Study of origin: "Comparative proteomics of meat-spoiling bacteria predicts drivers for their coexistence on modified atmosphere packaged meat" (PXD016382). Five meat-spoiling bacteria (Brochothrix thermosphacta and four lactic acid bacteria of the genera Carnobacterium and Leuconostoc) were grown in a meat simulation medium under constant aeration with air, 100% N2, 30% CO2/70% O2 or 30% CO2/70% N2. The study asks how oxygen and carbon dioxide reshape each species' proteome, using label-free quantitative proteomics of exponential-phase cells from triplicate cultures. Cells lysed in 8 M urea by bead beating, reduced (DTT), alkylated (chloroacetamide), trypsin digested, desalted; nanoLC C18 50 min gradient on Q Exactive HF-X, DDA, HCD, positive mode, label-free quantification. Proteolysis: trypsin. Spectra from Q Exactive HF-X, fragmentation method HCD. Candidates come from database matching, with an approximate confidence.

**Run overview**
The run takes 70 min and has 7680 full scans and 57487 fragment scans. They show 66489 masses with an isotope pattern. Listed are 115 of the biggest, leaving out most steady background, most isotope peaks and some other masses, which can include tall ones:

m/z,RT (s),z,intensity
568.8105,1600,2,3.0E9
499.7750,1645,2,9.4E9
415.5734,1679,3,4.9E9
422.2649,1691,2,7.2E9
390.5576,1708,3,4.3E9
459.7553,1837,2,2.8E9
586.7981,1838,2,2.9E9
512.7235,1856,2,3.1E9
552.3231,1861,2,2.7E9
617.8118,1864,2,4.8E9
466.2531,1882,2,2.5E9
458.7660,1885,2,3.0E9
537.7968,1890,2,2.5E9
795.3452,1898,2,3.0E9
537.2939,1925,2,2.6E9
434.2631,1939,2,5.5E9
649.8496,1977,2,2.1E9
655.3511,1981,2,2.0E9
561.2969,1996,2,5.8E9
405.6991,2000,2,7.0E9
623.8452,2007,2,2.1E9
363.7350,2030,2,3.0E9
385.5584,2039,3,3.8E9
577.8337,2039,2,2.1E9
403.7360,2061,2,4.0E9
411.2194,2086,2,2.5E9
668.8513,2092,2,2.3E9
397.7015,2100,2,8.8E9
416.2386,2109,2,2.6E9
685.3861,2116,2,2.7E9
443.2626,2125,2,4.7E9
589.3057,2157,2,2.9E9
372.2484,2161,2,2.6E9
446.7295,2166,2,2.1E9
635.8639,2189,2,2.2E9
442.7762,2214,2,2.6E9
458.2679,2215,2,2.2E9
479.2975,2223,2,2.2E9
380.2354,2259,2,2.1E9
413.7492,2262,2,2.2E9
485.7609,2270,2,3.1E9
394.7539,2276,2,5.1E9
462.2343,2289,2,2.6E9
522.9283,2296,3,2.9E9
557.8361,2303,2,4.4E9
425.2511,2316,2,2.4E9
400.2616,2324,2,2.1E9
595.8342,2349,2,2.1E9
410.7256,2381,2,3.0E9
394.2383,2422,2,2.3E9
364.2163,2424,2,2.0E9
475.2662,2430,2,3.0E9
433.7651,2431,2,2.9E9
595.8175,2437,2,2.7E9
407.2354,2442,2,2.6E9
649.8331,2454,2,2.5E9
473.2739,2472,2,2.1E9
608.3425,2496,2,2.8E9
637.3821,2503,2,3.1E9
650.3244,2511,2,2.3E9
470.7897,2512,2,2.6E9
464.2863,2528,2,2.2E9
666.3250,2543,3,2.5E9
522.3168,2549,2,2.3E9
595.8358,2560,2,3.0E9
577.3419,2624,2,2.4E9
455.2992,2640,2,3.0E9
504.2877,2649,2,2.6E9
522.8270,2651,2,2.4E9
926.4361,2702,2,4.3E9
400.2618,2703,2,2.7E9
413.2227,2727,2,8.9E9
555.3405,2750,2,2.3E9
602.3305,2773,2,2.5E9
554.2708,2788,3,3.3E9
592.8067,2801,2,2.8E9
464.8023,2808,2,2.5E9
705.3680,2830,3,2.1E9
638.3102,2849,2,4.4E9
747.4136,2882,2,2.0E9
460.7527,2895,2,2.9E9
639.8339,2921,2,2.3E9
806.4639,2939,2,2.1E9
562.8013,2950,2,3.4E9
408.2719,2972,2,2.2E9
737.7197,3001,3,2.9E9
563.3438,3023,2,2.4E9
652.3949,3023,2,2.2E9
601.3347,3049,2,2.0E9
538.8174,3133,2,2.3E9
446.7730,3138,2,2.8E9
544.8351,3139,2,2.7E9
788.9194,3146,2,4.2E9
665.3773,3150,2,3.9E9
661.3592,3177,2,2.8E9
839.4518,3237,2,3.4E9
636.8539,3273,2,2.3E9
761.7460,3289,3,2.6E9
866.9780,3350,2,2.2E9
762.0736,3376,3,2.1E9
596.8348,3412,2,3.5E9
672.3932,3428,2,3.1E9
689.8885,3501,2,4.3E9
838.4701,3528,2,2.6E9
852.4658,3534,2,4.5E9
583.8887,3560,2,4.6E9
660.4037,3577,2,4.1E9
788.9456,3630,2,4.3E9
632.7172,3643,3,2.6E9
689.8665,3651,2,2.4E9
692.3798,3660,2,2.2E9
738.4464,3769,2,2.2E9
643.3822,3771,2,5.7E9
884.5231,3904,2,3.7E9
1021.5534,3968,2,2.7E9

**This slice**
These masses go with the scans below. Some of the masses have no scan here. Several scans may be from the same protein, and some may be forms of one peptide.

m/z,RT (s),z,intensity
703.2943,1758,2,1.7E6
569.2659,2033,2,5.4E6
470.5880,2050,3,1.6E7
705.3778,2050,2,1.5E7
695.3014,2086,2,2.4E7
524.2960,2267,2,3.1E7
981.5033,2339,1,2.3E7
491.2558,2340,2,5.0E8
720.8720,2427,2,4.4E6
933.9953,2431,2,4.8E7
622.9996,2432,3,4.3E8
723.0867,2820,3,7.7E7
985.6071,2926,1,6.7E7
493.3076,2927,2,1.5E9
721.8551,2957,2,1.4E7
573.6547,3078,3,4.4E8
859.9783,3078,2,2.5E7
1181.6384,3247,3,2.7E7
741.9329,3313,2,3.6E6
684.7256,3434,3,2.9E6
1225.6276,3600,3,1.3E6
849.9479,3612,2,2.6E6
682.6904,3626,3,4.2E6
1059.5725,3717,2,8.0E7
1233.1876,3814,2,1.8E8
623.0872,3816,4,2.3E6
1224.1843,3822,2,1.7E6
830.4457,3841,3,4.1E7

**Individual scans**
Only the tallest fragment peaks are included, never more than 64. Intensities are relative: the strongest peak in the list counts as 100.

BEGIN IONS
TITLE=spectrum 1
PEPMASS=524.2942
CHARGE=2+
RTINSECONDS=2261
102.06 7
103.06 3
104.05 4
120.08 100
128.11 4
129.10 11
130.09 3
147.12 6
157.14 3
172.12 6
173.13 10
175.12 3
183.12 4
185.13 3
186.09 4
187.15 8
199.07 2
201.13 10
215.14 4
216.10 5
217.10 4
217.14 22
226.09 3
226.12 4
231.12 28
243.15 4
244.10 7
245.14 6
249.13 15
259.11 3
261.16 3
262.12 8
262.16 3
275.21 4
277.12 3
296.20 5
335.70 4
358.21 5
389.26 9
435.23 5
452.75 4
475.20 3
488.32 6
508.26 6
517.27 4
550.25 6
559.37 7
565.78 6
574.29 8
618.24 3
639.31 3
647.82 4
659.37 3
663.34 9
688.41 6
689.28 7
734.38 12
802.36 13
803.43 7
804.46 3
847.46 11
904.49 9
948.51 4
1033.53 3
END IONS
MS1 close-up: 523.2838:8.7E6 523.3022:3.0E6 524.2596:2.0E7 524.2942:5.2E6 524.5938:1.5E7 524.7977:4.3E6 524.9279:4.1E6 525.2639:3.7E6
Peak assignments:
147.12,y1+ +K
261.16,y2+ +N
435.23,y4+ +SS
550.25,y5+ +D
663.34,y6+ +I
734.38,y7+ +A
847.46,y8+ +L
948.51,y9+ +T
201.13,b2+ +VT
129.10,y1-H2O+
130.09,y1-NH3+
243.15,y2-H2O+
183.12,b2-H2O+
296.20,b3-H2O+
173.13,a2+
Peptide candidates:
- VTLAIDSSNK | 0.99
Protein: tRNA (Adenosine(37)-N6)-threonylcarbamoyltransferase complex dimerization subunit type 1 TsaB (tsaB, A0A1D2L2W7)
Apparently also in the isolation window: EFFNETDEAVNKK/3 at m/z 524.26, with y2+ 275.21, b2+ 277.12, y3+ 389.26, y4+ 488.32, y5+ 559.37, y6+ 688.41, y8+ 904.49, y9+ 1033.53

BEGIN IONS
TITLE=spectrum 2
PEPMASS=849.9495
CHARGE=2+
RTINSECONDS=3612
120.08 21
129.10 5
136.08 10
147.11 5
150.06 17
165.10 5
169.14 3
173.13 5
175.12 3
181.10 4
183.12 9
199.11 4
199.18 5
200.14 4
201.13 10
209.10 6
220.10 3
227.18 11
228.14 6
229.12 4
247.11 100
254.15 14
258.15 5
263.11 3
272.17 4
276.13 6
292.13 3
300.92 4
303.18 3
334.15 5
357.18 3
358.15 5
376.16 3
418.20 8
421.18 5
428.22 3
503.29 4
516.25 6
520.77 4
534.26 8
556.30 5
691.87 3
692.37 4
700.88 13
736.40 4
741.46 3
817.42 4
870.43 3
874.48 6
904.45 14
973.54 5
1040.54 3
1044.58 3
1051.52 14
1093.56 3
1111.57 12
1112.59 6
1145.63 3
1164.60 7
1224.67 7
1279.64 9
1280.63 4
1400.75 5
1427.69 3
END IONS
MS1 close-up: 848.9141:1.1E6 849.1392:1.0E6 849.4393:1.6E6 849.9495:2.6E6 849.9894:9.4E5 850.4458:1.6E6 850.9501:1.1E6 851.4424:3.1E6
Peak assignments:
150.06,y1+ +M
247.11,y2+ +P
376.16,y3+ +E
1040.54,b10+
1111.57,b11+ +A
1224.67,b12+ +L
358.15,y3-H2O+
357.18,internal LQD
Peptide candidates:
- LPESLSLQDGALVEPM | 0.90
Protein: Butanediol dehydrogenase (bdhA, A0A1D2L4Z9)

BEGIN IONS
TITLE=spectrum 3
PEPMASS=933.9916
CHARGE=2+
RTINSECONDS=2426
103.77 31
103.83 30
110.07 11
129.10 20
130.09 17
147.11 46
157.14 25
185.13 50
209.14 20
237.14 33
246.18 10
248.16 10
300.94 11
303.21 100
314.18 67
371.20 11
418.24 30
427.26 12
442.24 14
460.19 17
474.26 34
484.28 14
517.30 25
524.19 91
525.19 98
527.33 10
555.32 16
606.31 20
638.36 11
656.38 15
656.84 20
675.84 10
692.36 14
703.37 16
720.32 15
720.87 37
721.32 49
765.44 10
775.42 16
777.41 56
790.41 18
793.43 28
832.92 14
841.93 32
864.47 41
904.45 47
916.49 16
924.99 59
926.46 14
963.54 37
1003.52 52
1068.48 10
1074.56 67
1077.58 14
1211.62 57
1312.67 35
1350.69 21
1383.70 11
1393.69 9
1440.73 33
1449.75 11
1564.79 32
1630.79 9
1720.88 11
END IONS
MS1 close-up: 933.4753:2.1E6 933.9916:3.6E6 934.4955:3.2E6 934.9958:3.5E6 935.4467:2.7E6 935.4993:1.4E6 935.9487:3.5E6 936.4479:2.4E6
Peak assignments:
147.11,y1+ +K
246.18,y2+ +V
303.21,y3+ +G
418.24,y4+ +D
517.30,y5+ +V
703.37,y7+ +GE
790.41,y8+ +S
904.45,y9+ +N
1003.52,y10+ +V
1074.56,y11+ +A
1211.62,y12+ +H
606.31,y12++
1312.67,y13+ +T
656.84,y13++
1383.70,y14+ +A
692.36,y14++
1440.73,y15+ +G
720.87,y15++
777.41,y16++ +L
841.93,y17++ +E
185.13,b2+ +AL
314.18,b3+ +E
427.26,b4+ +L
484.28,b5+ +G
555.32,b6+ +A
793.43,b8+ +TH
864.47,b9+ +A
963.54,b10+ +V
1077.58,b11+ +N
1350.69,b14+ +SGE
675.84,b14++
1449.75,b15+ +V
1564.79,b16+ +D
1720.88,b18+ +GV
129.10,y1-H2O+
130.09,y1-NH3+
832.92,y17-H2O++
638.36,b7-H2O+
775.42,b8-H2O+
157.14,a2+
527.33,a6+
924.99,precursor-H2O++
371.20,internal ELGA
110.07,imm. H
Peptide candidates:
- ALELGATHAVNSGEVDGVK | 0.99
Protein: Butanediol dehydrogenase (bdhA, A0A1D2L4Z9)

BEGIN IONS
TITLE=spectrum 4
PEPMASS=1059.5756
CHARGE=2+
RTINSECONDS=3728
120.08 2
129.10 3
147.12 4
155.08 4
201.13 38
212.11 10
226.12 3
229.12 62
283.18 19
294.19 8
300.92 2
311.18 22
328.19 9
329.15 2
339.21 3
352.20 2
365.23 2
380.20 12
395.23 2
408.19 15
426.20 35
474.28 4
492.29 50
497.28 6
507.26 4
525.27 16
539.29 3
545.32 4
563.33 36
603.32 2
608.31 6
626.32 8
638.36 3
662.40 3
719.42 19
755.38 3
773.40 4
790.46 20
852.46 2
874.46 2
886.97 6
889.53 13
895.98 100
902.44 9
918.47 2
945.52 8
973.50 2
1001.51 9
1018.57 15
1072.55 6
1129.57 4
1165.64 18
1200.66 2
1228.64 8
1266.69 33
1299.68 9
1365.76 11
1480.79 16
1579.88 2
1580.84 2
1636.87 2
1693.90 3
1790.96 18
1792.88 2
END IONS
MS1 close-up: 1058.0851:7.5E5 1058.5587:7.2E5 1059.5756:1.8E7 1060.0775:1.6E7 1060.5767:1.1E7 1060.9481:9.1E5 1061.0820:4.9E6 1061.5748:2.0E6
Peak assignments:
147.12,y1+ +K
294.19,y2+ +F
395.23,y3+ +T
492.29,y4+ +P
563.33,y5+ +A
662.40,y6+ +V
719.42,y7+ +G
790.46,y8+ +A
889.53,y9+ +V
1018.57,y10+ +E
1165.64,y11+ +F
1266.69,y12+ +T
1365.76,y13+ +V
1480.79,y14+ +D
1636.87,y16+ +GV
1693.90,y17+ +G
1790.96,y18+ +P
895.98,y18++
945.52,y19++ +V
229.12,b2+ +DI
328.19,b3+ +V
539.29,b6+ +PGG
638.36,b7+ +V
852.46,b9+ +DV
129.10,y1-H2O+
474.28,y4-H2O+
545.32,y5-H2O+
886.97,y18-H2O++
201.13,a2+
155.08,internal PG
212.11,internal PGG
311.18,internal VPGG
329.15,internal GGVD
426.20,internal PGGVD
525.27,internal PGGVDV
120.08,imm. F
Peptide candidates:
- DIVPGGVDVTFEVAGVAPTFK | 0.99
Protein: Butanediol dehydrogenase (bdhA, A0A1D2L4Z9)

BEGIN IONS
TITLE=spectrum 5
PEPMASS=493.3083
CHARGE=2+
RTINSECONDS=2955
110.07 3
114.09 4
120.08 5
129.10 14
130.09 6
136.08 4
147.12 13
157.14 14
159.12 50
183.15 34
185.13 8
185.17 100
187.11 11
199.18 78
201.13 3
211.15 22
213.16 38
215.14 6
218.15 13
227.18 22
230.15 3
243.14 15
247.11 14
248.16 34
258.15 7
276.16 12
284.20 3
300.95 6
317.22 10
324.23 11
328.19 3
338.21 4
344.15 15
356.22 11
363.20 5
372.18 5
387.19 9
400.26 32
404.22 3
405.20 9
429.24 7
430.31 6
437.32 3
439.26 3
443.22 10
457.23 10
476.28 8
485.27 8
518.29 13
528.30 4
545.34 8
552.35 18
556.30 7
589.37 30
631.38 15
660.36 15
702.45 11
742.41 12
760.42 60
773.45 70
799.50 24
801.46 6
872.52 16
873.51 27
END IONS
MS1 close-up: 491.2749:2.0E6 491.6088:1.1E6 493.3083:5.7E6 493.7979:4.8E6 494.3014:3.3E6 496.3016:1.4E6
Peak assignments:
147.12,y1+ +K
218.15,y2+ +A
317.22,y3+ +V
430.31,y4+ +I
545.34,y5+ +D
660.36,y6+ +D
773.45,y7+ +L
872.52,y8+ +V
213.16,b2+ +IV
556.30,b5+ +LDD
129.10,y1-H2O+
130.09,y1-NH3+
201.13,y2-NH3+
185.17,a2+
284.20,internal IVA
328.19,internal VLD
344.15,internal LDD
443.22,internal VLDD
457.23,internal LDDI
Peptide candidates:
- IVLDDIVAK | 0.99
Protein: Butanediol dehydrogenase (bdhA, A0A1D2L4Z9)

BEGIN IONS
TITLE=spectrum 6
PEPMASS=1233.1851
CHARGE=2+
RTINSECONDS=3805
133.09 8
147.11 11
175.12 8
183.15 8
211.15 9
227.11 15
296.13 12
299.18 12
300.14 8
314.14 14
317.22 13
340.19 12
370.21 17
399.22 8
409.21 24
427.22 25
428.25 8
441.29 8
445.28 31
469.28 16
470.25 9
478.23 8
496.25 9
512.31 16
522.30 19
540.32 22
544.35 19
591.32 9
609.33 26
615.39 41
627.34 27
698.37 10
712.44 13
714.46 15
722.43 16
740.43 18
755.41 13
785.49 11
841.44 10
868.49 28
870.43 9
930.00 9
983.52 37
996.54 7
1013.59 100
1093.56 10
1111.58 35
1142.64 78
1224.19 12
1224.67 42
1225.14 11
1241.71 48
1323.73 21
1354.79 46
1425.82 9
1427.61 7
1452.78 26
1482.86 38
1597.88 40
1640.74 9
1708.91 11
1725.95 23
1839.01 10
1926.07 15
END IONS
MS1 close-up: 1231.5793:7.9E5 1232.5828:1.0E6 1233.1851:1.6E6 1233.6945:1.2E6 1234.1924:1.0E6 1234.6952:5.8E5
Relative to scan 2, this peptide measures about 766.47 Da heavier. The peaks in common include that scan's b11+ and b12+. Shifted by that mass: scan 2's y2+ to 1013.59 (y10+ here), y3+ to 1142.64 (y11+ here).
Peak assignments:
147.11,y1+ +K
317.22,y3+ +AV
445.28,y4+ +Q
544.35,y5+ +V
615.39,y6+ +A
714.46,y7+ +V
785.49,y8+ +A
1013.59,y10+ +PM
1142.64,y11+ +E
1241.71,y12+ +V
1354.79,y13+ +L
1425.82,y14+ +A
1482.86,y15+ +G
1597.88,y16+ +D
1725.95,y17+ +Q
1839.01,y18+ +L
1926.07,y19+ +S
211.15,b2+ +LP
340.19,b3+ +E
427.22,b4+ +S
540.32,b5+ +L
627.34,b6+ +S
740.43,b7+ +L
868.49,b8+ +Q
983.52,b9+ +D
1111.58,b11+ +GA
1224.67,b12+ +L
1323.73,b13+ +V
1452.78,b14+ +E
428.25,y4-NH3+
1708.91,y17-NH3+
409.21,b4-H2O+
522.30,b5-H2O+
609.33,b6-H2O+
722.43,b7-H2O+
1093.56,b11-H2O+
183.15,a2+
512.31,a5+
1224.19,precursor-H2O++
227.11,internal PE
296.13,internal PES-H2O
299.18,internal AVQ
300.14,internal PMA
314.14,internal PES
370.21,internal AVQA
470.25,internal PMAVA
Peptide candidates:
- LPESLSLQDGALVEPMAVAVQAVK | 0.99
Protein: Butanediol dehydrogenase (bdhA, A0A1D2L4Z9)

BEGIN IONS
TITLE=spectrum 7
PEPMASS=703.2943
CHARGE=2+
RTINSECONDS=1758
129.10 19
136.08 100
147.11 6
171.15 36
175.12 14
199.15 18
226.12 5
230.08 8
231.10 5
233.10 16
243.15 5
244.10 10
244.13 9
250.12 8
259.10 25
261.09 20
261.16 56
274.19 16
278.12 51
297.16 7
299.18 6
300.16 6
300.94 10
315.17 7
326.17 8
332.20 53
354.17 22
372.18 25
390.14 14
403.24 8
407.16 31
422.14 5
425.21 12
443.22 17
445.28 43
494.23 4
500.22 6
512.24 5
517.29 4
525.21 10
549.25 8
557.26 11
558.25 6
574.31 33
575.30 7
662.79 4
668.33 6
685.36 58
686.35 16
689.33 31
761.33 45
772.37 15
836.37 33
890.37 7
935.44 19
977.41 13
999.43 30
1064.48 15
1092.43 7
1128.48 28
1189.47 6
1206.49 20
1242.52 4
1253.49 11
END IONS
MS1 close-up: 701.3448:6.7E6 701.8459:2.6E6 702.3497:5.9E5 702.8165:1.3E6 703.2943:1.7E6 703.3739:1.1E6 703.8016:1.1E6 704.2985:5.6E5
Peak assignments:
175.12,y1+ +R
274.19,y2+ +V
403.24,y3+ +E
574.31,y5+ +GN
689.33,y6+ +D
836.37,y7+ +M[+15.9949]
999.43,y8+ +Y
500.22,y8++
1128.48,y9+ +E
1242.52,y10+ +N
278.12,b2+ +YN
407.16,b3+ +E
772.37,y7-CH4SO+
935.44,y8-CH4SO+
1064.48,y9-CH4SO+
261.09,b2-NH3+
390.14,b3-NH3+
250.12,a2+
136.08,imm. Y
Peptide candidates:
- YNEYM[+15.9949]DGNEVR | 0.90
Protein: DUF1934 domain-containing protein (CNY62_06810, A0A291KFY6)

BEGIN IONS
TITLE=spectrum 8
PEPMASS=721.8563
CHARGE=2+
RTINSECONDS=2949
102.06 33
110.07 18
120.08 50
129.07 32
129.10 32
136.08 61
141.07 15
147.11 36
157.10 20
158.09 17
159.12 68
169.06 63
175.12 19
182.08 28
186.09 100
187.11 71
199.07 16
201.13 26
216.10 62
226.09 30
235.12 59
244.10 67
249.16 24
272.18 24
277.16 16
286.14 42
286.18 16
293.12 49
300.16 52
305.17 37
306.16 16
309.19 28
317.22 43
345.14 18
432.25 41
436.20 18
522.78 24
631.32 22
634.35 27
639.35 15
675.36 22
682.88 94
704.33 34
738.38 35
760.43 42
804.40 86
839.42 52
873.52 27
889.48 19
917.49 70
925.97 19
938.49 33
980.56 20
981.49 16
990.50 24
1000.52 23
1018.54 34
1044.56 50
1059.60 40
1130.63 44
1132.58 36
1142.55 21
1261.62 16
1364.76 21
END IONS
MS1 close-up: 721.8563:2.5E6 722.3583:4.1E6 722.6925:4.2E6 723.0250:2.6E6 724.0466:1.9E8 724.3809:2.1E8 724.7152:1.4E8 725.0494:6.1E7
Peak assignments:
182.08,y1+ +Y
675.36,b5+
804.40,b6+ +E
917.49,b7+ +I
1018.54,b8+ +T
1132.58,b9+ +N
1261.62,b10+ +E
631.32,b10++
293.12,y2-H2O+
1000.52,b8-H2O+
345.14,internal TNE
102.06,imm. E
120.08,imm. F
136.08,imm. Y
Peptide candidates:
- FRIEEEITNEY | 0.99
Protein: DUF1934 domain-containing protein (CNY62_06810, A0A291KFY6)

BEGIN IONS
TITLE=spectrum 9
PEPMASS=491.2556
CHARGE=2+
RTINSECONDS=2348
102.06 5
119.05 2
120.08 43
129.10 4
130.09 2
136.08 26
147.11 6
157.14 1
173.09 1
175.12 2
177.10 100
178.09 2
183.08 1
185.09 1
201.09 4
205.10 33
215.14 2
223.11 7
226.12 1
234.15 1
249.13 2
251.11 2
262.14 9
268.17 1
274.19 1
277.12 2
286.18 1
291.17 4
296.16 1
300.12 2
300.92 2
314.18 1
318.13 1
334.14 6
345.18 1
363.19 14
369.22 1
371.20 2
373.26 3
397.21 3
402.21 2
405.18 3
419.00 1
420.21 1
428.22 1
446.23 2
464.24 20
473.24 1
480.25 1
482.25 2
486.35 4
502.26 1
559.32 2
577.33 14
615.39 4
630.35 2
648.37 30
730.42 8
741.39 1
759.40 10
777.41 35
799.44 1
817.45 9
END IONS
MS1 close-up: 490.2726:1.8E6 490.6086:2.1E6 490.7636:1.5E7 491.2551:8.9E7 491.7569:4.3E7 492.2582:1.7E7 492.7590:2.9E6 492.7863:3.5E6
Peak assignments:
147.11,y1+ +K
262.14,y2+ +D
363.19,y3+ +T
464.24,y4+ +T
577.33,y5+ +L
648.37,y6+ +A
777.41,y7+ +E
205.10,b2+ +GF
334.14,b3+ +E
405.18,b4+ +A
129.10,y1-H2O+
130.09,y1-NH3+
345.18,y3-H2O+
446.23,y4-H2O+
559.32,y5-H2O+
630.35,y6-H2O+
759.40,y7-H2O+
177.10,a2+
482.25,precursor-H2O++
173.09,internal EA-CO
183.08,internal EA-H2O
201.09,internal EA
215.14,internal LT
249.13,internal FE-CO
268.17,internal ALT-H2O
277.12,internal FE
286.18,internal ALT
296.16,internal EAL-H2O
300.12,internal TTD-H2O
314.18,internal EAL
318.13,internal TTD
102.06,imm. E
120.08,imm. F
Peptide candidates:
- GFEALTTDK | 0.99
Protein: Butanediol dehydrogenase (bdhA, A0A1D2L4Z9)
Apparently also in the isolation window: YSDELVVR/2 at m/z 490.76, with y1+ 175.12, b2+ 251.11, y2+ 274.19, y3+ 373.26, y4+ 486.35, y5+ 615.39, y6+ 730.42, y7+ 817.45

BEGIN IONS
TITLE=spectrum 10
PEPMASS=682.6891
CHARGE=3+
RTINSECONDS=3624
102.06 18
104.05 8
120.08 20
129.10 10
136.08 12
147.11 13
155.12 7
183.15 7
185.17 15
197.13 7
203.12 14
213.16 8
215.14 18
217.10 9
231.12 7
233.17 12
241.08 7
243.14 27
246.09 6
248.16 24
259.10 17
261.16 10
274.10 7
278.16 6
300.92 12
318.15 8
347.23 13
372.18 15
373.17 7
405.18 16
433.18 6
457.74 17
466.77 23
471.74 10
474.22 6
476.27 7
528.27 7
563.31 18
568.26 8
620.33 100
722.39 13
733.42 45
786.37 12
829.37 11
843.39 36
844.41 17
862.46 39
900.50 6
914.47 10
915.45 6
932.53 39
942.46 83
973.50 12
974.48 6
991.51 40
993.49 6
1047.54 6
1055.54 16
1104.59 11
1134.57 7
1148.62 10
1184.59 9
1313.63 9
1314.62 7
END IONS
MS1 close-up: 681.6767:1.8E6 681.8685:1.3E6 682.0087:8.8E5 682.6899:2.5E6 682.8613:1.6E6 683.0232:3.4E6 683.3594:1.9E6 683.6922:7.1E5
Peak assignments:
147.11,y1+ +K
248.16,y2+ +T
347.23,y3+ +V
476.27,y4+ +E
563.31,y5+ +S
620.33,y6+ +G
733.42,y7+ +I
862.46,y8+ +E
991.51,y9+ +E
1104.59,y10+ +I
568.26,b5+
786.37,b7+ +FA
843.39,b8+ +G
942.46,b9+ +V
471.74,b9++
1055.54,b10+ +I
528.27,b10++
1184.59,b11+ +E
1313.63,b12+ +E
129.10,y1-H2O+
973.50,y9-H2O+
974.48,y9-NH3+
914.47,a9+
185.17,internal VI-CO
213.16,internal VI
215.14,internal IE-CO
241.08,internal EE-H2O
243.14,internal IE
259.10,internal EE
274.10,internal GSE
372.18,internal IEE
373.17,internal GSEV
405.18,internal EFAG
102.06,imm. E
104.05,imm. M
120.08,imm. F
Peptide candidates:
- IMGHEFAGVIEEIGSEVTK | 0.99
Protein: Butanediol dehydrogenase (bdhA, A0A1D2L4Z9)

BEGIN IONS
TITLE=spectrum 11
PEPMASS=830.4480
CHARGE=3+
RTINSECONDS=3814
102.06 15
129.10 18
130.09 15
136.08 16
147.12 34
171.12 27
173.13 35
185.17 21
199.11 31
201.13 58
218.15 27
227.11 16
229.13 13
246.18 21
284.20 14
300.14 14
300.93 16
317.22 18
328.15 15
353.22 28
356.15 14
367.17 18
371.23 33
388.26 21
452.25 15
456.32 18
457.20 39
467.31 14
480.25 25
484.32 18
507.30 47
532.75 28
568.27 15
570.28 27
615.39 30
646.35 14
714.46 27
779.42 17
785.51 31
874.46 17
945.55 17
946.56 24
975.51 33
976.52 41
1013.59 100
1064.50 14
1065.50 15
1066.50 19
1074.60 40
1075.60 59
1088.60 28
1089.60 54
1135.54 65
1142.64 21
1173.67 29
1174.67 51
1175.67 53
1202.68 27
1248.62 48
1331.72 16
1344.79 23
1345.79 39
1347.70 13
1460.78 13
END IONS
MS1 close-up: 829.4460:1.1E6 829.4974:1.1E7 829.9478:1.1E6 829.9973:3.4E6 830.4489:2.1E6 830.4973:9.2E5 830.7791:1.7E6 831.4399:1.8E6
Peak assignments:
147.12,y1+ +K
246.18,y2+ +V
317.22,y3+ +A
615.39,y6+ +AVQ
714.46,y7+ +V
785.51,y8+ +A
1013.59,y10+ +PM
507.30,y10++
1142.64,y11+ +E
975.51,y19++
1064.50,b10+
1135.54,b11+ +A
1248.62,b12+ +L
1347.70,b13+ +V
129.10,y1-H2O+
130.09,y1-NH3+
284.20,internal ALV
102.06,imm. E
1065.50,b10+ M+1
1066.50,b10+ M+2
Peptide candidates:
- LPESLSLQDGALVEPMAVAVQAVK with an aluminium ion in place of three protons (+23.958 Da); the site is not settled | 0.40
Protein: Butanediol dehydrogenase (bdhA, A0A1D2L4Z9), if the peptide is right

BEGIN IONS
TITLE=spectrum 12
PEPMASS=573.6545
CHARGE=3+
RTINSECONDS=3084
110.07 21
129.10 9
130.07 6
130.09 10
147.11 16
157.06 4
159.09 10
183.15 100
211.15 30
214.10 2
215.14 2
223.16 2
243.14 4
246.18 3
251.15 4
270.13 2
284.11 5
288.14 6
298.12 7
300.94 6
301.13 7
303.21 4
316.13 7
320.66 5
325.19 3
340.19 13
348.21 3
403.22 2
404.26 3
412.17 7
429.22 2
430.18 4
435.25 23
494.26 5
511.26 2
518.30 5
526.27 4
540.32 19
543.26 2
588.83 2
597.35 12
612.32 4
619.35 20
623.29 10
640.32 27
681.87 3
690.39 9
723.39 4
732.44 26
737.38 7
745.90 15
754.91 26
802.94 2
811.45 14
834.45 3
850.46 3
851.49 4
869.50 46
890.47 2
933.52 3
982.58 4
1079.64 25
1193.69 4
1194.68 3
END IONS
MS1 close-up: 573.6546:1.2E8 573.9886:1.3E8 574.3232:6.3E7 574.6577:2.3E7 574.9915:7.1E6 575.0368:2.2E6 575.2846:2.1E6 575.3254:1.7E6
Peak assignments:
147.11,y1+ +K
246.18,y2+ +V
303.21,y3+ +G
404.26,y4+ +T
518.30,y5+ +N
619.35,y6+ +T
732.44,y7+ +L
869.50,y8+ +H
435.25,y8++
982.58,y9+ +I
1079.64,y10+ +P
540.32,y10++
597.35,y11++ +N
690.39,y12++ +W
754.91,y13++ +E
811.45,y14++ +I
211.15,b2+ +PI
340.19,b3+ +E
526.27,b4+ +W
640.32,b5+ +N
850.46,b7+ +PI
494.26,b8++ +H
737.38,b13++
129.10,y1-H2O+
130.09,y1-NH3+
851.49,y8-H2O+
588.83,y11-NH3++
681.87,y12-NH3++
745.90,y13-H2O++
802.94,y14-NH3++
623.29,b5-NH3+
183.15,a2+
612.32,a5+
215.14,internal LT
223.16,internal IH-CO
243.14,internal IE
251.15,internal IH
288.14,internal EW-CO
298.12,internal EW-H2O
301.13,internal WN
316.13,internal EW
325.19,internal NPI
348.21,internal PIH
412.17,internal EWN-H2O
429.22,internal IEW
430.18,internal EWN
543.26,internal IEWN
110.07,imm. H
159.09,imm. W
Peptide candidates:
- PIEWNPIHLTNTGVK | 0.99
Protein: Butanediol dehydrogenase (bdhA, A0A1D2L4Z9)

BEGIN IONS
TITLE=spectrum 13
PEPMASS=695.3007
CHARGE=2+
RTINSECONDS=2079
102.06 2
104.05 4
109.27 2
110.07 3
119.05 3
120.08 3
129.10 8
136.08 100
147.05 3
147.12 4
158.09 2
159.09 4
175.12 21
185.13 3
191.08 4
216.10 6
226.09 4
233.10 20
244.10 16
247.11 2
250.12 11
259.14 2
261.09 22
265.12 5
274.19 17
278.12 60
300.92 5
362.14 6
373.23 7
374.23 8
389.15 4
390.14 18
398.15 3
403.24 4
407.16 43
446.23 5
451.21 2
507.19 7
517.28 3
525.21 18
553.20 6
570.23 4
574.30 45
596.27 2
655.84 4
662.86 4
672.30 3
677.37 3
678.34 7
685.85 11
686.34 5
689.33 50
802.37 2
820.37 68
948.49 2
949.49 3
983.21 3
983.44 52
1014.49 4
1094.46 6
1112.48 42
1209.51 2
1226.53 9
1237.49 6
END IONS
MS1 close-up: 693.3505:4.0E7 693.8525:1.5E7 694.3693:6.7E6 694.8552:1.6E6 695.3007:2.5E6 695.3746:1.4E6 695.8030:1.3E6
Compared with scan 7, this peptide measures about 15.99 Da lighter. Recurring here: that scan's b2+, b3+, y1+, y2+, y3+, y5+ and y6+. Shifted by that mass: that scan's y7+ to 820.37, y8+ to 983.44, y9+ to 1112.48, y10+ to 1226.53.
Peak assignments:
175.12,y1+ +R
274.19,y2+ +V
403.24,y3+ +E
517.28,y4+ +N
574.30,y5+ +G
689.33,y6+ +D
820.37,y7+ +M
983.44,y8+ +Y
1112.48,y9+ +E
1226.53,y10+ +N
278.12,b2+ +YN
407.16,b3+ +E
570.23,b4+ +Y
158.09,y1-NH3+
672.30,y6-NH3+
802.37,y7-H2O+
1209.51,y10-NH3+
261.09,b2-NH3+
389.15,b3-H2O+
390.14,b3-NH3+
553.20,b4-NH3+
250.12,a2+
216.10,internal NE-CO
226.09,internal NE-H2O
244.10,internal NE
102.06,imm. E
104.05,imm. M
136.08,imm. Y
Peptide candidates:
- YNEYMDGNEVR | 0.99
Protein: DUF1934 domain-containing protein (CNY62_06810, A0A291KFY6)

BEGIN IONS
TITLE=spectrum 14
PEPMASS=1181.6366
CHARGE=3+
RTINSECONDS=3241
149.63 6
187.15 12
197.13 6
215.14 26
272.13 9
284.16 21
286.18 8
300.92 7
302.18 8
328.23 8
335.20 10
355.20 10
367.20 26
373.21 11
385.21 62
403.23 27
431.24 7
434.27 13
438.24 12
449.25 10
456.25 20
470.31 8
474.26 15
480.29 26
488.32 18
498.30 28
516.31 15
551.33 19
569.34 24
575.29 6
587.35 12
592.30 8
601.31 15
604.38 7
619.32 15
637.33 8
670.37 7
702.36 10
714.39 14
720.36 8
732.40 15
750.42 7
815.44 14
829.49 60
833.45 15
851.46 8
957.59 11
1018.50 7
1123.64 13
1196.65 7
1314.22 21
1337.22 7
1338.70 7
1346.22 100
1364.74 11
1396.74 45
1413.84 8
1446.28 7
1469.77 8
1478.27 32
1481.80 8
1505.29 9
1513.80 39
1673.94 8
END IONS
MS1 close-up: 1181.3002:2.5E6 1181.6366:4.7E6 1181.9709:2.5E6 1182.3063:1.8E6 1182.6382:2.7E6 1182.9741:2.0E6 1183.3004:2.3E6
Peak assignments:
335.20,y3+ +TSK
434.27,y4+ +V
604.38,y6+ +GI
829.49,y8+ +PQ
957.59,y9+ +K
1413.84,y14+
1673.94,y16+ +LM[+15.9949]
1196.65,y22++
1346.22,y25++ +PTT
1396.74,y26++ +T
1478.27,y27++ +Y
1513.80,y28++ +A
215.14,b2+ +LT
302.18,b3+ +S
403.23,b4+ +T
516.31,b5+ +I
587.35,b6+ +A
750.42,b7+ +Y
851.46,b8+ +T
1469.77,b27++
1314.22,y25-CH4SO++
1337.22,y25-H2O++
1364.74,y26-CH4SO++
1446.28,y27-CH4SO++
1481.80,y28-CH4SO++
1505.29,y28-NH3++
197.13,b2-H2O+
284.16,b3-H2O+
385.21,b4-H2O+
498.30,b5-H2O+
569.34,b6-H2O+
732.40,b7-H2O+
833.45,b8-H2O+
187.15,a2+
488.32,a5+
286.18,internal TIA
373.21,internal STIA
449.25,internal TIAY
575.29,internal PTTFQ
Peptide candidates:
- LTSTIAYTPTTFQQTVDLM[+15.9949]GTGQLKPQGIVTSK isolated at M+1 | 0.90
Protein: Butanediol dehydrogenase (bdhA, A0A1D2L4Z9)

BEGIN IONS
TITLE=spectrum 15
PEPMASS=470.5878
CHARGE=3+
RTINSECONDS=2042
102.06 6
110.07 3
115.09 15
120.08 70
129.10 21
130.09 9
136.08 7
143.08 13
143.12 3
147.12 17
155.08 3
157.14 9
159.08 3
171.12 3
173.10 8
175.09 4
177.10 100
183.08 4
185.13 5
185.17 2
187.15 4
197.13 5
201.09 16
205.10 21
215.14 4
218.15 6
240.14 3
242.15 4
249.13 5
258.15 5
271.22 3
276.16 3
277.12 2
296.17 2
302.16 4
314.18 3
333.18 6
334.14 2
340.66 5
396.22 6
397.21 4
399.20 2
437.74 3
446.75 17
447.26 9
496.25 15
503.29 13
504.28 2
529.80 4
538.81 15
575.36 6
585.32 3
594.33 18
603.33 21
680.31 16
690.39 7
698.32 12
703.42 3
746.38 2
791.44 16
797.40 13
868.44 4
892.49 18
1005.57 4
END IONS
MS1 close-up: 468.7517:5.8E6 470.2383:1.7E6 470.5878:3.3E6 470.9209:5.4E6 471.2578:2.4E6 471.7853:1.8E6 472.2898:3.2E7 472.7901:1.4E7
Compared with scan 9, the neutral mass is about 428.24 Da heavier. Shared peaks include that scan's b2+, b3+ and y1+. Moved by the same mass: that scan's y2+ to 690.39 (y6+ here), y3+ to 791.44 (y7+ here), y4+ to 892.49 (y8+ here), y5+ to 1005.57 (y9+ here).
Peak assignments:
147.12,y1+ +K
218.15,y2+ +A
575.36,y5+ +KTQ
690.39,y6+ +D
791.44,y7+ +T
396.22,y7++
892.49,y8+ +T
446.75,y8++
1005.57,y9+ +L
503.29,y9++
538.81,y10++ +A
603.33,y11++ +E
205.10,b2+ +GF
334.14,b3+ +E
129.10,y1-H2O+
130.09,y1-NH3+
437.74,y8-H2O++
529.80,y10-H2O++
594.33,y11-H2O++
177.10,a2+
157.14,internal AL-CO
173.10,internal EA-CO
183.08,internal EA-H2O
185.13,internal AL
187.15,internal LT-CO
197.13,internal LT-H2O
201.09,internal EA
215.14,internal LT
249.13,internal FE-CO
277.12,internal FE
296.17,internal EAL-H2O
314.18,internal EAL
102.06,imm. E
120.08,imm. F
Peptide candidates:
- GFEALTTDKTQAK | 0.99
Protein: Butanediol dehydrogenase (bdhA, A0A1D2L4Z9)

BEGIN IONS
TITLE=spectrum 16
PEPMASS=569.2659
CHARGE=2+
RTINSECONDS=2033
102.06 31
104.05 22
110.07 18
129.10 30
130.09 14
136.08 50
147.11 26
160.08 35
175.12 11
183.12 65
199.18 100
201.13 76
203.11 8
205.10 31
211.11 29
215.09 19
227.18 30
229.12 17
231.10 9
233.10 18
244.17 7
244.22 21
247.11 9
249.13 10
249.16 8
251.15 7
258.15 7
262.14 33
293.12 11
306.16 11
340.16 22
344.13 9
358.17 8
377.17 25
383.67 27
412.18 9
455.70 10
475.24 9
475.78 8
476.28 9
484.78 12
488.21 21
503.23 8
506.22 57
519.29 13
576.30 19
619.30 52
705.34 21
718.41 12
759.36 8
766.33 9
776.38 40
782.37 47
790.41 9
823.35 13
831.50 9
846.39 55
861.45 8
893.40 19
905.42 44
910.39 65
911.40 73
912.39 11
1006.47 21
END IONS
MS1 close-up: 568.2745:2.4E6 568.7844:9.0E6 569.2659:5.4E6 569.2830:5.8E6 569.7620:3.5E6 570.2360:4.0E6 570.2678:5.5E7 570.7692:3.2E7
Peak assignments:
175.12,y1+ +R
576.30,y4+ +TNW
705.34,y5+ +E
776.38,y6+ +A
905.42,y7+ +E
1006.47,y8+ +T
233.10,b2+ +MT
759.36,y6-NH3+
215.09,b2-H2O+
344.13,b3-H2O+
205.10,a2+
102.06,imm. E
104.05,imm. M
Peptide candidates:
- MTEAETNWR | 0.90
Protein: tRNA (Adenosine(37)-N6)-threonylcarbamoyltransferase complex dimerization subunit type 1 TsaB (tsaB, A0A1D2L2W7)

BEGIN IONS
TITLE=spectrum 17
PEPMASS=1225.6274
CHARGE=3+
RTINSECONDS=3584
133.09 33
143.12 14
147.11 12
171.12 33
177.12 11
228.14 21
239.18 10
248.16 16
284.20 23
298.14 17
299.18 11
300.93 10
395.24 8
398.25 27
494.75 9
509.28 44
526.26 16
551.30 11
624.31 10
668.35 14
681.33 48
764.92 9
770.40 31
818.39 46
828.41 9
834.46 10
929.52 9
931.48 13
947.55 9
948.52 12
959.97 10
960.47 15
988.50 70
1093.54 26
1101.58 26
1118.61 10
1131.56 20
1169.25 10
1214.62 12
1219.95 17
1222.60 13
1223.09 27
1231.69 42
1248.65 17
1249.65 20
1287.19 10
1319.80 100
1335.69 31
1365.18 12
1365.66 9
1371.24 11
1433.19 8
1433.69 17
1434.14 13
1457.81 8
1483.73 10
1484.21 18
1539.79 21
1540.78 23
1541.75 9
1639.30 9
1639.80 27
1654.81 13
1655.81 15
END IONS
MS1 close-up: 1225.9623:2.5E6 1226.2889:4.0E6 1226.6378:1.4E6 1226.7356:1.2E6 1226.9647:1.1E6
Peak assignments:
147.11,y1+ +K
248.16,y2+ +T
395.24,y3+ +F
509.28,y5+ +GG
624.31,y6+ +D
681.33,y7+ +G
818.39,y8+ +H
931.48,y9+ +L
988.50,y10+ +G
494.75,y10++
1101.58,y11+ +I
551.30,y11++
1248.65,y12+ +F
1335.69,y13+ +S
668.35,y13++
1539.79,y15+ +GF
770.40,y15++
1654.81,y16+ +D
959.97,y18++ +TY
1222.60,y23++
1433.19,y27++
1483.73,y28++ +T
1639.30,y31++ +PTL
171.12,b2+ +VA
284.20,b3+ +I
398.25,b4+ +N
947.55,b9+
1118.61,b11+ +GN
1231.69,b12+ +L
1457.81,b14+ +PE
764.92,b15++ +A
143.12,a2+
1219.95,precursor-NH3+++
228.14,internal IN
298.14,internal PEA
299.18,internal AIN
526.26,internal PEALD
960.47,y18++ M+1
1223.09,y23++ M+1
1249.65,y12+ M+1
1433.69,y27++ M+1
1540.78,y15+ M+1
1639.80,y31++ M+1
1655.81,y16+ M+1
Peptide candidates:
- VAINPTLTHGNLPEALDTYDGFSFIGLHGDGGFTK | 0.99
Protein: Butanediol dehydrogenase (bdhA, A0A1D2L4Z9)

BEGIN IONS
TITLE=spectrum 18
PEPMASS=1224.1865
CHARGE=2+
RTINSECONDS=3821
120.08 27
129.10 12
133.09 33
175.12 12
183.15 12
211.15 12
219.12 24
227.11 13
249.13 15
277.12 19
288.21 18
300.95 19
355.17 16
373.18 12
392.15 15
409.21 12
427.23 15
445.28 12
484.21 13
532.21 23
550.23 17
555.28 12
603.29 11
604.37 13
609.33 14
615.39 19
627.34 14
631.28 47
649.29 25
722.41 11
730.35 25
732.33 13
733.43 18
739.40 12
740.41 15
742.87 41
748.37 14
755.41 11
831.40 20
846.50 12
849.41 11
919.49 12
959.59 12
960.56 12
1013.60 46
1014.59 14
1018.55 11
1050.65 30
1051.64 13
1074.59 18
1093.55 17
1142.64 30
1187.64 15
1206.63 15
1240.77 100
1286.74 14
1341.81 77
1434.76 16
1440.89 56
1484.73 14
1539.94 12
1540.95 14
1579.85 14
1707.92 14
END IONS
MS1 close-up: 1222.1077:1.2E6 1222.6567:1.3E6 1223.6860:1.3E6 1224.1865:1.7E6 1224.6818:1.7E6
Peak assignments:
445.28,y4+
615.39,y6+ +AV
1013.60,y10+
1142.64,y11+ +E
1579.85,y16+
1707.92,y17+ +Q
211.15,b2+ +LP
427.23,b4+ +ES
627.34,b6+ +LS
740.41,b7+ +L
1093.55,b11+
1206.63,b12+ +L
1434.76,b14+ +VE
129.10,y1-H2O+
733.43,y15-NH3++
409.21,b4-H2O+
609.33,b6-H2O+
722.41,b7-H2O+
183.15,a2+
Peptide candidates:
- LPESLSLQD[-18.0106]GALVEPMAVAVQAVK | 0.35
Protein: Butanediol dehydrogenase (bdhA, A0A1D2L4Z9), if the peptide is right

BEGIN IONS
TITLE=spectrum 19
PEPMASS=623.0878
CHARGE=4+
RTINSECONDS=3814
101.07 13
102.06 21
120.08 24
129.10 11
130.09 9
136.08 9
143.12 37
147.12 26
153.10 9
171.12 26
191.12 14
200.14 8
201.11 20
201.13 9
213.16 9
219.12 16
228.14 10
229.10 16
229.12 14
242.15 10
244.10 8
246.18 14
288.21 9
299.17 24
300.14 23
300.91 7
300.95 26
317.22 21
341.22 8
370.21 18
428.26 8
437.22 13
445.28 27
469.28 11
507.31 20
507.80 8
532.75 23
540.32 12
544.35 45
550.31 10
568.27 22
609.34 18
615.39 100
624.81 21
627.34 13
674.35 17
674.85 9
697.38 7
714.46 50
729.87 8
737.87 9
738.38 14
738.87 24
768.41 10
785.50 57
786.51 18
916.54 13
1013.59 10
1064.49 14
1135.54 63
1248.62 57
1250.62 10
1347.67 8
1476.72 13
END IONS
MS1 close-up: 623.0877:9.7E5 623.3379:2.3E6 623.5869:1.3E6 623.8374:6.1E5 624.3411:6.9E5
Compared with scan 6, this peptide measures about 23.97 Da heavier. The peaks in common include scan 6's y1+, y3+, y4+, y5+, y6+, y7+, y8+ and y10+. Moved by the same mass: that scan's b11+ to 1135.54, b12+ to 1248.62, b13+ to 1347.67, b14+ to 1476.72.
Peak assignments:
147.12,y1+ +K
246.18,y2+ +V
317.22,y3+ +A
445.28,y4+ +Q
544.35,y5+ +V
615.39,y6+ +A
714.46,y7+ +V
785.50,y8+ +A
916.54,y9+ +M
1013.59,y10+ +P
507.31,y10++
540.32,b5+
627.34,b6+ +S
1064.49,b10+
1135.54,b11+ +A
1248.62,b12+ +L
1347.67,b13+ +V
1476.72,b14+ +E
129.10,y1-H2O+
130.09,y1-NH3+
428.26,y4-NH3+
609.34,b6-H2O+
143.12,internal AV-CO
171.12,internal AV
200.14,internal VQ-CO
201.13,internal SL
213.16,internal LV
228.14,internal VQ
229.12,internal VE
242.15,internal LQ
299.17,internal AVQ
300.14,internal PMA
341.22,internal GALV
370.21,internal AVQA
101.07,imm. Q
102.06,imm. E
Peptide candidates:
- LPESLSLQDGALVEPMAVAVQAVK with an aluminium ion in place of three protons (+23.958 Da) (unlocalised) | 0.90
Protein: Butanediol dehydrogenase (bdhA, A0A1D2L4Z9)

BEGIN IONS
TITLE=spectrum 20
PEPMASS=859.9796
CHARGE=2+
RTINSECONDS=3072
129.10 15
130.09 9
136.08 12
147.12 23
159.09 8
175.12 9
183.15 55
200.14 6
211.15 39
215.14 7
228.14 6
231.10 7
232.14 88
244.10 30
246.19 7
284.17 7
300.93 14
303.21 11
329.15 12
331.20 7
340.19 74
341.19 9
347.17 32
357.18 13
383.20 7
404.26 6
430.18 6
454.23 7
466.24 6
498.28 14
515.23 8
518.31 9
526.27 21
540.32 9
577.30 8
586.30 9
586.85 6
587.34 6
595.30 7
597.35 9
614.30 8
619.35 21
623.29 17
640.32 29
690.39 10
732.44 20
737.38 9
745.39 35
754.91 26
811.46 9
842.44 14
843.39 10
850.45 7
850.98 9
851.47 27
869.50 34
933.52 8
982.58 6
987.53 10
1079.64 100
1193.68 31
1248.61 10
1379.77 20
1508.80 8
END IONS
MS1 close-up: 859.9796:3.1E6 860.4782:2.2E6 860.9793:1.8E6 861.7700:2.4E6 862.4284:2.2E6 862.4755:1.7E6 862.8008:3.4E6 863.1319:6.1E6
The same neutral mass as scan 12, in a different charge state and at about the same time. The peaks in common include that scan's y8+, y9+, y10+, y10++, y11++, y12++, y13++ and y14++.
Peak assignments:
147.12,y1+ +K
246.19,y2+ +V
303.21,y3+ +G
404.26,y4+ +T
518.31,y5+ +N
619.35,y6+ +T
732.44,y7+ +L
869.50,y8+ +H
982.58,y9+ +I
1079.64,y10+ +P
540.32,y10++
1193.68,y11+ +N
597.35,y11++
1379.77,y12+ +W
690.39,y12++
1508.80,y13+ +E
754.91,y13++
811.46,y14++ +I
211.15,b2+ +PI
340.19,b3+ +E
526.27,b4+ +W
640.32,b5+ +N
850.45,b7+ +PI
987.53,b8+ +H
129.10,y1-H2O+
130.09,y1-NH3+
623.29,b5-NH3+
183.15,a2+
498.28,a4+
850.98,precursor-H2O++
851.47,precursor-NH3++
215.14,internal LT
430.18,internal EWN
159.09,imm. W
Peptide candidates:
- PIEWNPIHLTNTGVK | 0.99
Protein: Butanediol dehydrogenase (bdhA, A0A1D2L4Z9)

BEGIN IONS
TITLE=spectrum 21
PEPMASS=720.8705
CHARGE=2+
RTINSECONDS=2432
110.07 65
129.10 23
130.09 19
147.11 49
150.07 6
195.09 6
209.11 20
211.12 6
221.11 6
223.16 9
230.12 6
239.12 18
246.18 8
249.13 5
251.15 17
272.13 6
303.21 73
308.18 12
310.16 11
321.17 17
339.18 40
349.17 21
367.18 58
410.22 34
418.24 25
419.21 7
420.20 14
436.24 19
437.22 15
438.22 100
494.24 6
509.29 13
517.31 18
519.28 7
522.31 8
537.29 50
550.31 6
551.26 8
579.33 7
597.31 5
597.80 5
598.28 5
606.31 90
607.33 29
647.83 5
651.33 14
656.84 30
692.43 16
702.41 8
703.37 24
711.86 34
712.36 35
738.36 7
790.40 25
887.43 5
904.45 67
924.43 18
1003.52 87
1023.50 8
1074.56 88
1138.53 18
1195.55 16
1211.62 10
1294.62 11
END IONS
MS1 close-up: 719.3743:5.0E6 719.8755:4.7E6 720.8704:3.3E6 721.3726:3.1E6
Relative to scan 3, the neutral mass is about 426.24 Da lighter. Shared peaks include scan 3's y7+, y8+, y9+, y10+, y11+, y12+, y12++ and y13++. Moved by the same mass: that scan's b8+ to 367.18 (b4+ here), b9+ to 438.22 (b5+ here), b10+ to 537.29 (b6+ here), b11+ to 651.33 (b7+ here), b14+ to 924.43 (b10+ here).
Peak assignments:
147.11,y1+ +K
246.18,y2+ +V
303.21,y3+ +G
418.24,y4+ +D
517.31,y5+ +V
703.37,y7+ +GE
790.40,y8+ +S
904.45,y9+ +N
1003.52,y10+ +V
1074.56,y11+ +A
1211.62,y12+ +H
606.31,y12++
656.84,y13++ +T
230.12,b3+ +GAT
367.18,b4+ +H
438.22,b5+ +A
537.29,b6+ +V
651.33,b7+ +N
738.36,b8+ +S
924.43,b10+ +GE
1023.50,b11+ +V
1138.53,b12+ +D
1195.55,b13+ +G
598.28,b13++
1294.62,b14+ +V
129.10,y1-H2O+
130.09,y1-NH3+
887.43,y9-NH3+
597.31,y12-H2O++
597.80,y12-NH3++
647.83,y13-H2O++
349.17,b4-H2O+
420.20,b5-H2O+
519.28,b6-H2O+
339.18,a4+
410.22,a5+
509.29,a6+
711.86,precursor-H2O++
712.36,precursor-NH3++
209.11,internal HA
211.12,internal TH-CO
221.11,internal TH-H2O
239.12,internal TH
272.13,internal VDG
308.18,internal HAV
310.16,internal ATH
110.07,imm. H
Peptide candidates:
- GATHAVNSGEVDGVK | 0.99
Protein: Butanediol dehydrogenase (bdhA, A0A1D2L4Z9)

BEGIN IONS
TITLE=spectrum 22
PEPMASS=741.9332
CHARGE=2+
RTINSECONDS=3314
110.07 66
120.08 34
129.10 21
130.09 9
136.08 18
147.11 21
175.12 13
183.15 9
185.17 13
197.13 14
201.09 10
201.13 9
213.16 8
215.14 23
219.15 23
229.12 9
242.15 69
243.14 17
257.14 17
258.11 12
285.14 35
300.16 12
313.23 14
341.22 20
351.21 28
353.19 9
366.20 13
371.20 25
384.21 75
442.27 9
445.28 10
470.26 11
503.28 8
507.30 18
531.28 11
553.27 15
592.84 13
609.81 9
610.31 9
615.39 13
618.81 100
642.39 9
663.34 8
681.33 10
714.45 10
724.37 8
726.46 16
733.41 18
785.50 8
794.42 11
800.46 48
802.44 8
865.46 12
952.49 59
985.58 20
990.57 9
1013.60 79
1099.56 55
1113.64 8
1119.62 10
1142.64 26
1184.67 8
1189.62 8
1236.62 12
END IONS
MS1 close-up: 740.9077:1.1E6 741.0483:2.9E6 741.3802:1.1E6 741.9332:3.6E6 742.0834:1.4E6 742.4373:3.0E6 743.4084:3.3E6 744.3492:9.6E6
Relative to scan 6, this peptide measures about 982.50 Da lighter. Shared peaks include scan 6's y1+, y4+, y6+, y8+, y10+ and y11+. Shifted by that mass: that scan's b13+ to 341.22 (b4+ here), b14+ to 470.26 (b5+ here).
Peak assignments:
147.11,y1+ +K
445.28,y4+ +QAV
615.39,y6+ +AV
785.50,y8+ +AV
1013.60,y10+ +PM
507.30,y10++
1142.64,y11+ +E
242.15,b3+ +GAL
341.22,b4+ +V
470.26,b5+ +E
129.10,y1-H2O+
130.09,y1-NH3+
313.23,a4+
442.27,a5+
Peptide candidates:
- GALVEPMAVAVQAVK | 0.99
Protein: Butanediol dehydrogenase (bdhA, A0A1D2L4Z9)

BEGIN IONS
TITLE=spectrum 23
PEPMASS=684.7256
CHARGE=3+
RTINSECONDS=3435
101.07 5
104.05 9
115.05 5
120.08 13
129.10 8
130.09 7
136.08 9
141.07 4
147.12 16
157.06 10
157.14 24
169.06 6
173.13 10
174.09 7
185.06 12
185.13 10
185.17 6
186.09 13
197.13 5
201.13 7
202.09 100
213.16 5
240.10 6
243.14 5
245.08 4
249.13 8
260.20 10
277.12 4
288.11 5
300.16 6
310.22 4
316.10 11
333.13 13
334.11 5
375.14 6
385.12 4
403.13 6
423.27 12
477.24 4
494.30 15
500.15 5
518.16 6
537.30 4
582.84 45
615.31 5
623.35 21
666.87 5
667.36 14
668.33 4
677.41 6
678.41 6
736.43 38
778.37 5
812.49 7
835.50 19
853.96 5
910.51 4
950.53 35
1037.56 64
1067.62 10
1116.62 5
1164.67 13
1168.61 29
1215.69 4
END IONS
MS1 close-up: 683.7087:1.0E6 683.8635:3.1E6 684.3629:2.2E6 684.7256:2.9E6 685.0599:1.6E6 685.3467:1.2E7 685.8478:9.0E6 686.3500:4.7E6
Peak assignments:
147.12,y1+ +K
423.27,y3+ +LY
835.50,y7+
1116.62,y10+ +GSH
1215.69,y11+ +V
812.49,y15++
185.13,b2+ +AL
300.16,b3+ +D
129.10,y1-H2O+
130.09,y1-NH3+
157.14,a2+
136.08,imm. Y
Peptide candidates:
- ALDEPVIVVGSHADILLYK | 0.90
Protein: tRNA (Adenosine(37)-N6)-threonylcarbamoyltransferase complex dimerization subunit type 1 TsaB (tsaB, A0A1D2L2W7)
Apparently also in the isolation window: SNMSDVIEAYIK/2 at m/z 685.34, with b2+ 202.09, y2+ 260.20, b3+ 333.13, y4+ 494.30, y5+ 623.35, y6+ 736.43, y8+ 950.53, y9+ 1037.56, y10+ 1168.61

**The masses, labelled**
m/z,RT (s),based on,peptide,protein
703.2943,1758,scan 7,YNEYM[+15.9949]DGNEVR,DUF1934 domain-containing protein (A0A291KFY6)
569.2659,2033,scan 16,MTEAETNWR,tsaB
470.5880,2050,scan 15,GFEALTTDKTQAK,bdhA
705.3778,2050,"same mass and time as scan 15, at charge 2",GFEALTTDKTQAK,bdhA
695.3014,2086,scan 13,YNEYMDGNEVR,DUF1934 domain-containing protein (A0A291KFY6)
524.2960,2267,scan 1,VTLAIDSSNK,tsaB
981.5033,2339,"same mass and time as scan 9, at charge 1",GFEALTTDK,bdhA
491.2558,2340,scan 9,GFEALTTDK,bdhA
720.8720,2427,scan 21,GATHAVNSGEVDGVK,bdhA
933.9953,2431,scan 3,ALELGATHAVNSGEVDGVK,bdhA
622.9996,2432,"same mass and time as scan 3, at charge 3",ALELGATHAVNSGEVDGVK,bdhA
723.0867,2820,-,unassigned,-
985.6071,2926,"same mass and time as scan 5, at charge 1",IVLDDIVAK,bdhA
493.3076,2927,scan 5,IVLDDIVAK,bdhA
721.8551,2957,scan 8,FRIEEEITNEY,DUF1934 domain-containing protein (A0A291KFY6)
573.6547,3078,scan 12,PIEWNPIHLTNTGVK,bdhA
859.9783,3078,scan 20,PIEWNPIHLTNTGVK,bdhA
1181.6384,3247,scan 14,LTSTIAYTPTTFQQTVDLM[+15.9949]GTGQLKPQGIVTSK isolated at M+1,bdhA
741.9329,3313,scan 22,GALVEPMAVAVQAVK,bdhA
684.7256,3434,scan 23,ALDEPVIVVGSHADILLYK,tsaB
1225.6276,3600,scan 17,VAINPTLTHGNLPEALDTYDGFSFIGLHGDGGFTK,bdhA
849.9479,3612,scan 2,LPESLSLQDGALVEPM,bdhA
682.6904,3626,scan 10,IMGHEFAGVIEEIGSEVTK,bdhA
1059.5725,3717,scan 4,DIVPGGVDVTFEVAGVAPTFK,bdhA
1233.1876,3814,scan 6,LPESLSLQDGALVEPMAVAVQAVK,bdhA
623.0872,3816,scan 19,"LPESLSLQDGALVEPMAVAVQAVK and an aluminium ion in place of three protons (+23.958 Da), position not fixed by the fragments",bdhA
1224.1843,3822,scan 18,LPESLSLQD[-18.0106]GALVEPMAVAVQAVK (only a guess),"bdhA, if the peptide is right"
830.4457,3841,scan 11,"LPESLSLQDGALVEPMAVAVQAVK plus an aluminium ion in place of three protons (+23.958 Da), site not determined (only a guess)","bdhA, if the peptide is right"

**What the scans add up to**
- Scans 1, 16 and 23: 3 peptides of tRNA (Adenosine(37)-N6)-threonylcarbamoyltransferase complex dimerization subunit type 1 TsaB (tsaB, A0A1D2L2W7). These scans cover residues 2-11, 155-173 and 220-228 of its 234 residues.
- Scans 2, 3, 4, 5, 6, 9, 10, 12, 14, 15, 17, 19, 20, 21 and 22: 13 peptides of Butanediol dehydrogenase (bdhA, A0A1D2L4Z9). These scans cover residues 67-85, 92-126, 138-161, 208-226, 230-250 and 271-340 of its 349 residues. Scans 11 and 18 may belong here too.
- Scans 7, 8 and 13: 2 peptides of DUF1934 domain-containing protein (CNY62_06810, A0A291KFY6). These scans cover residues 77-87 and 171-181 of its 181 residues.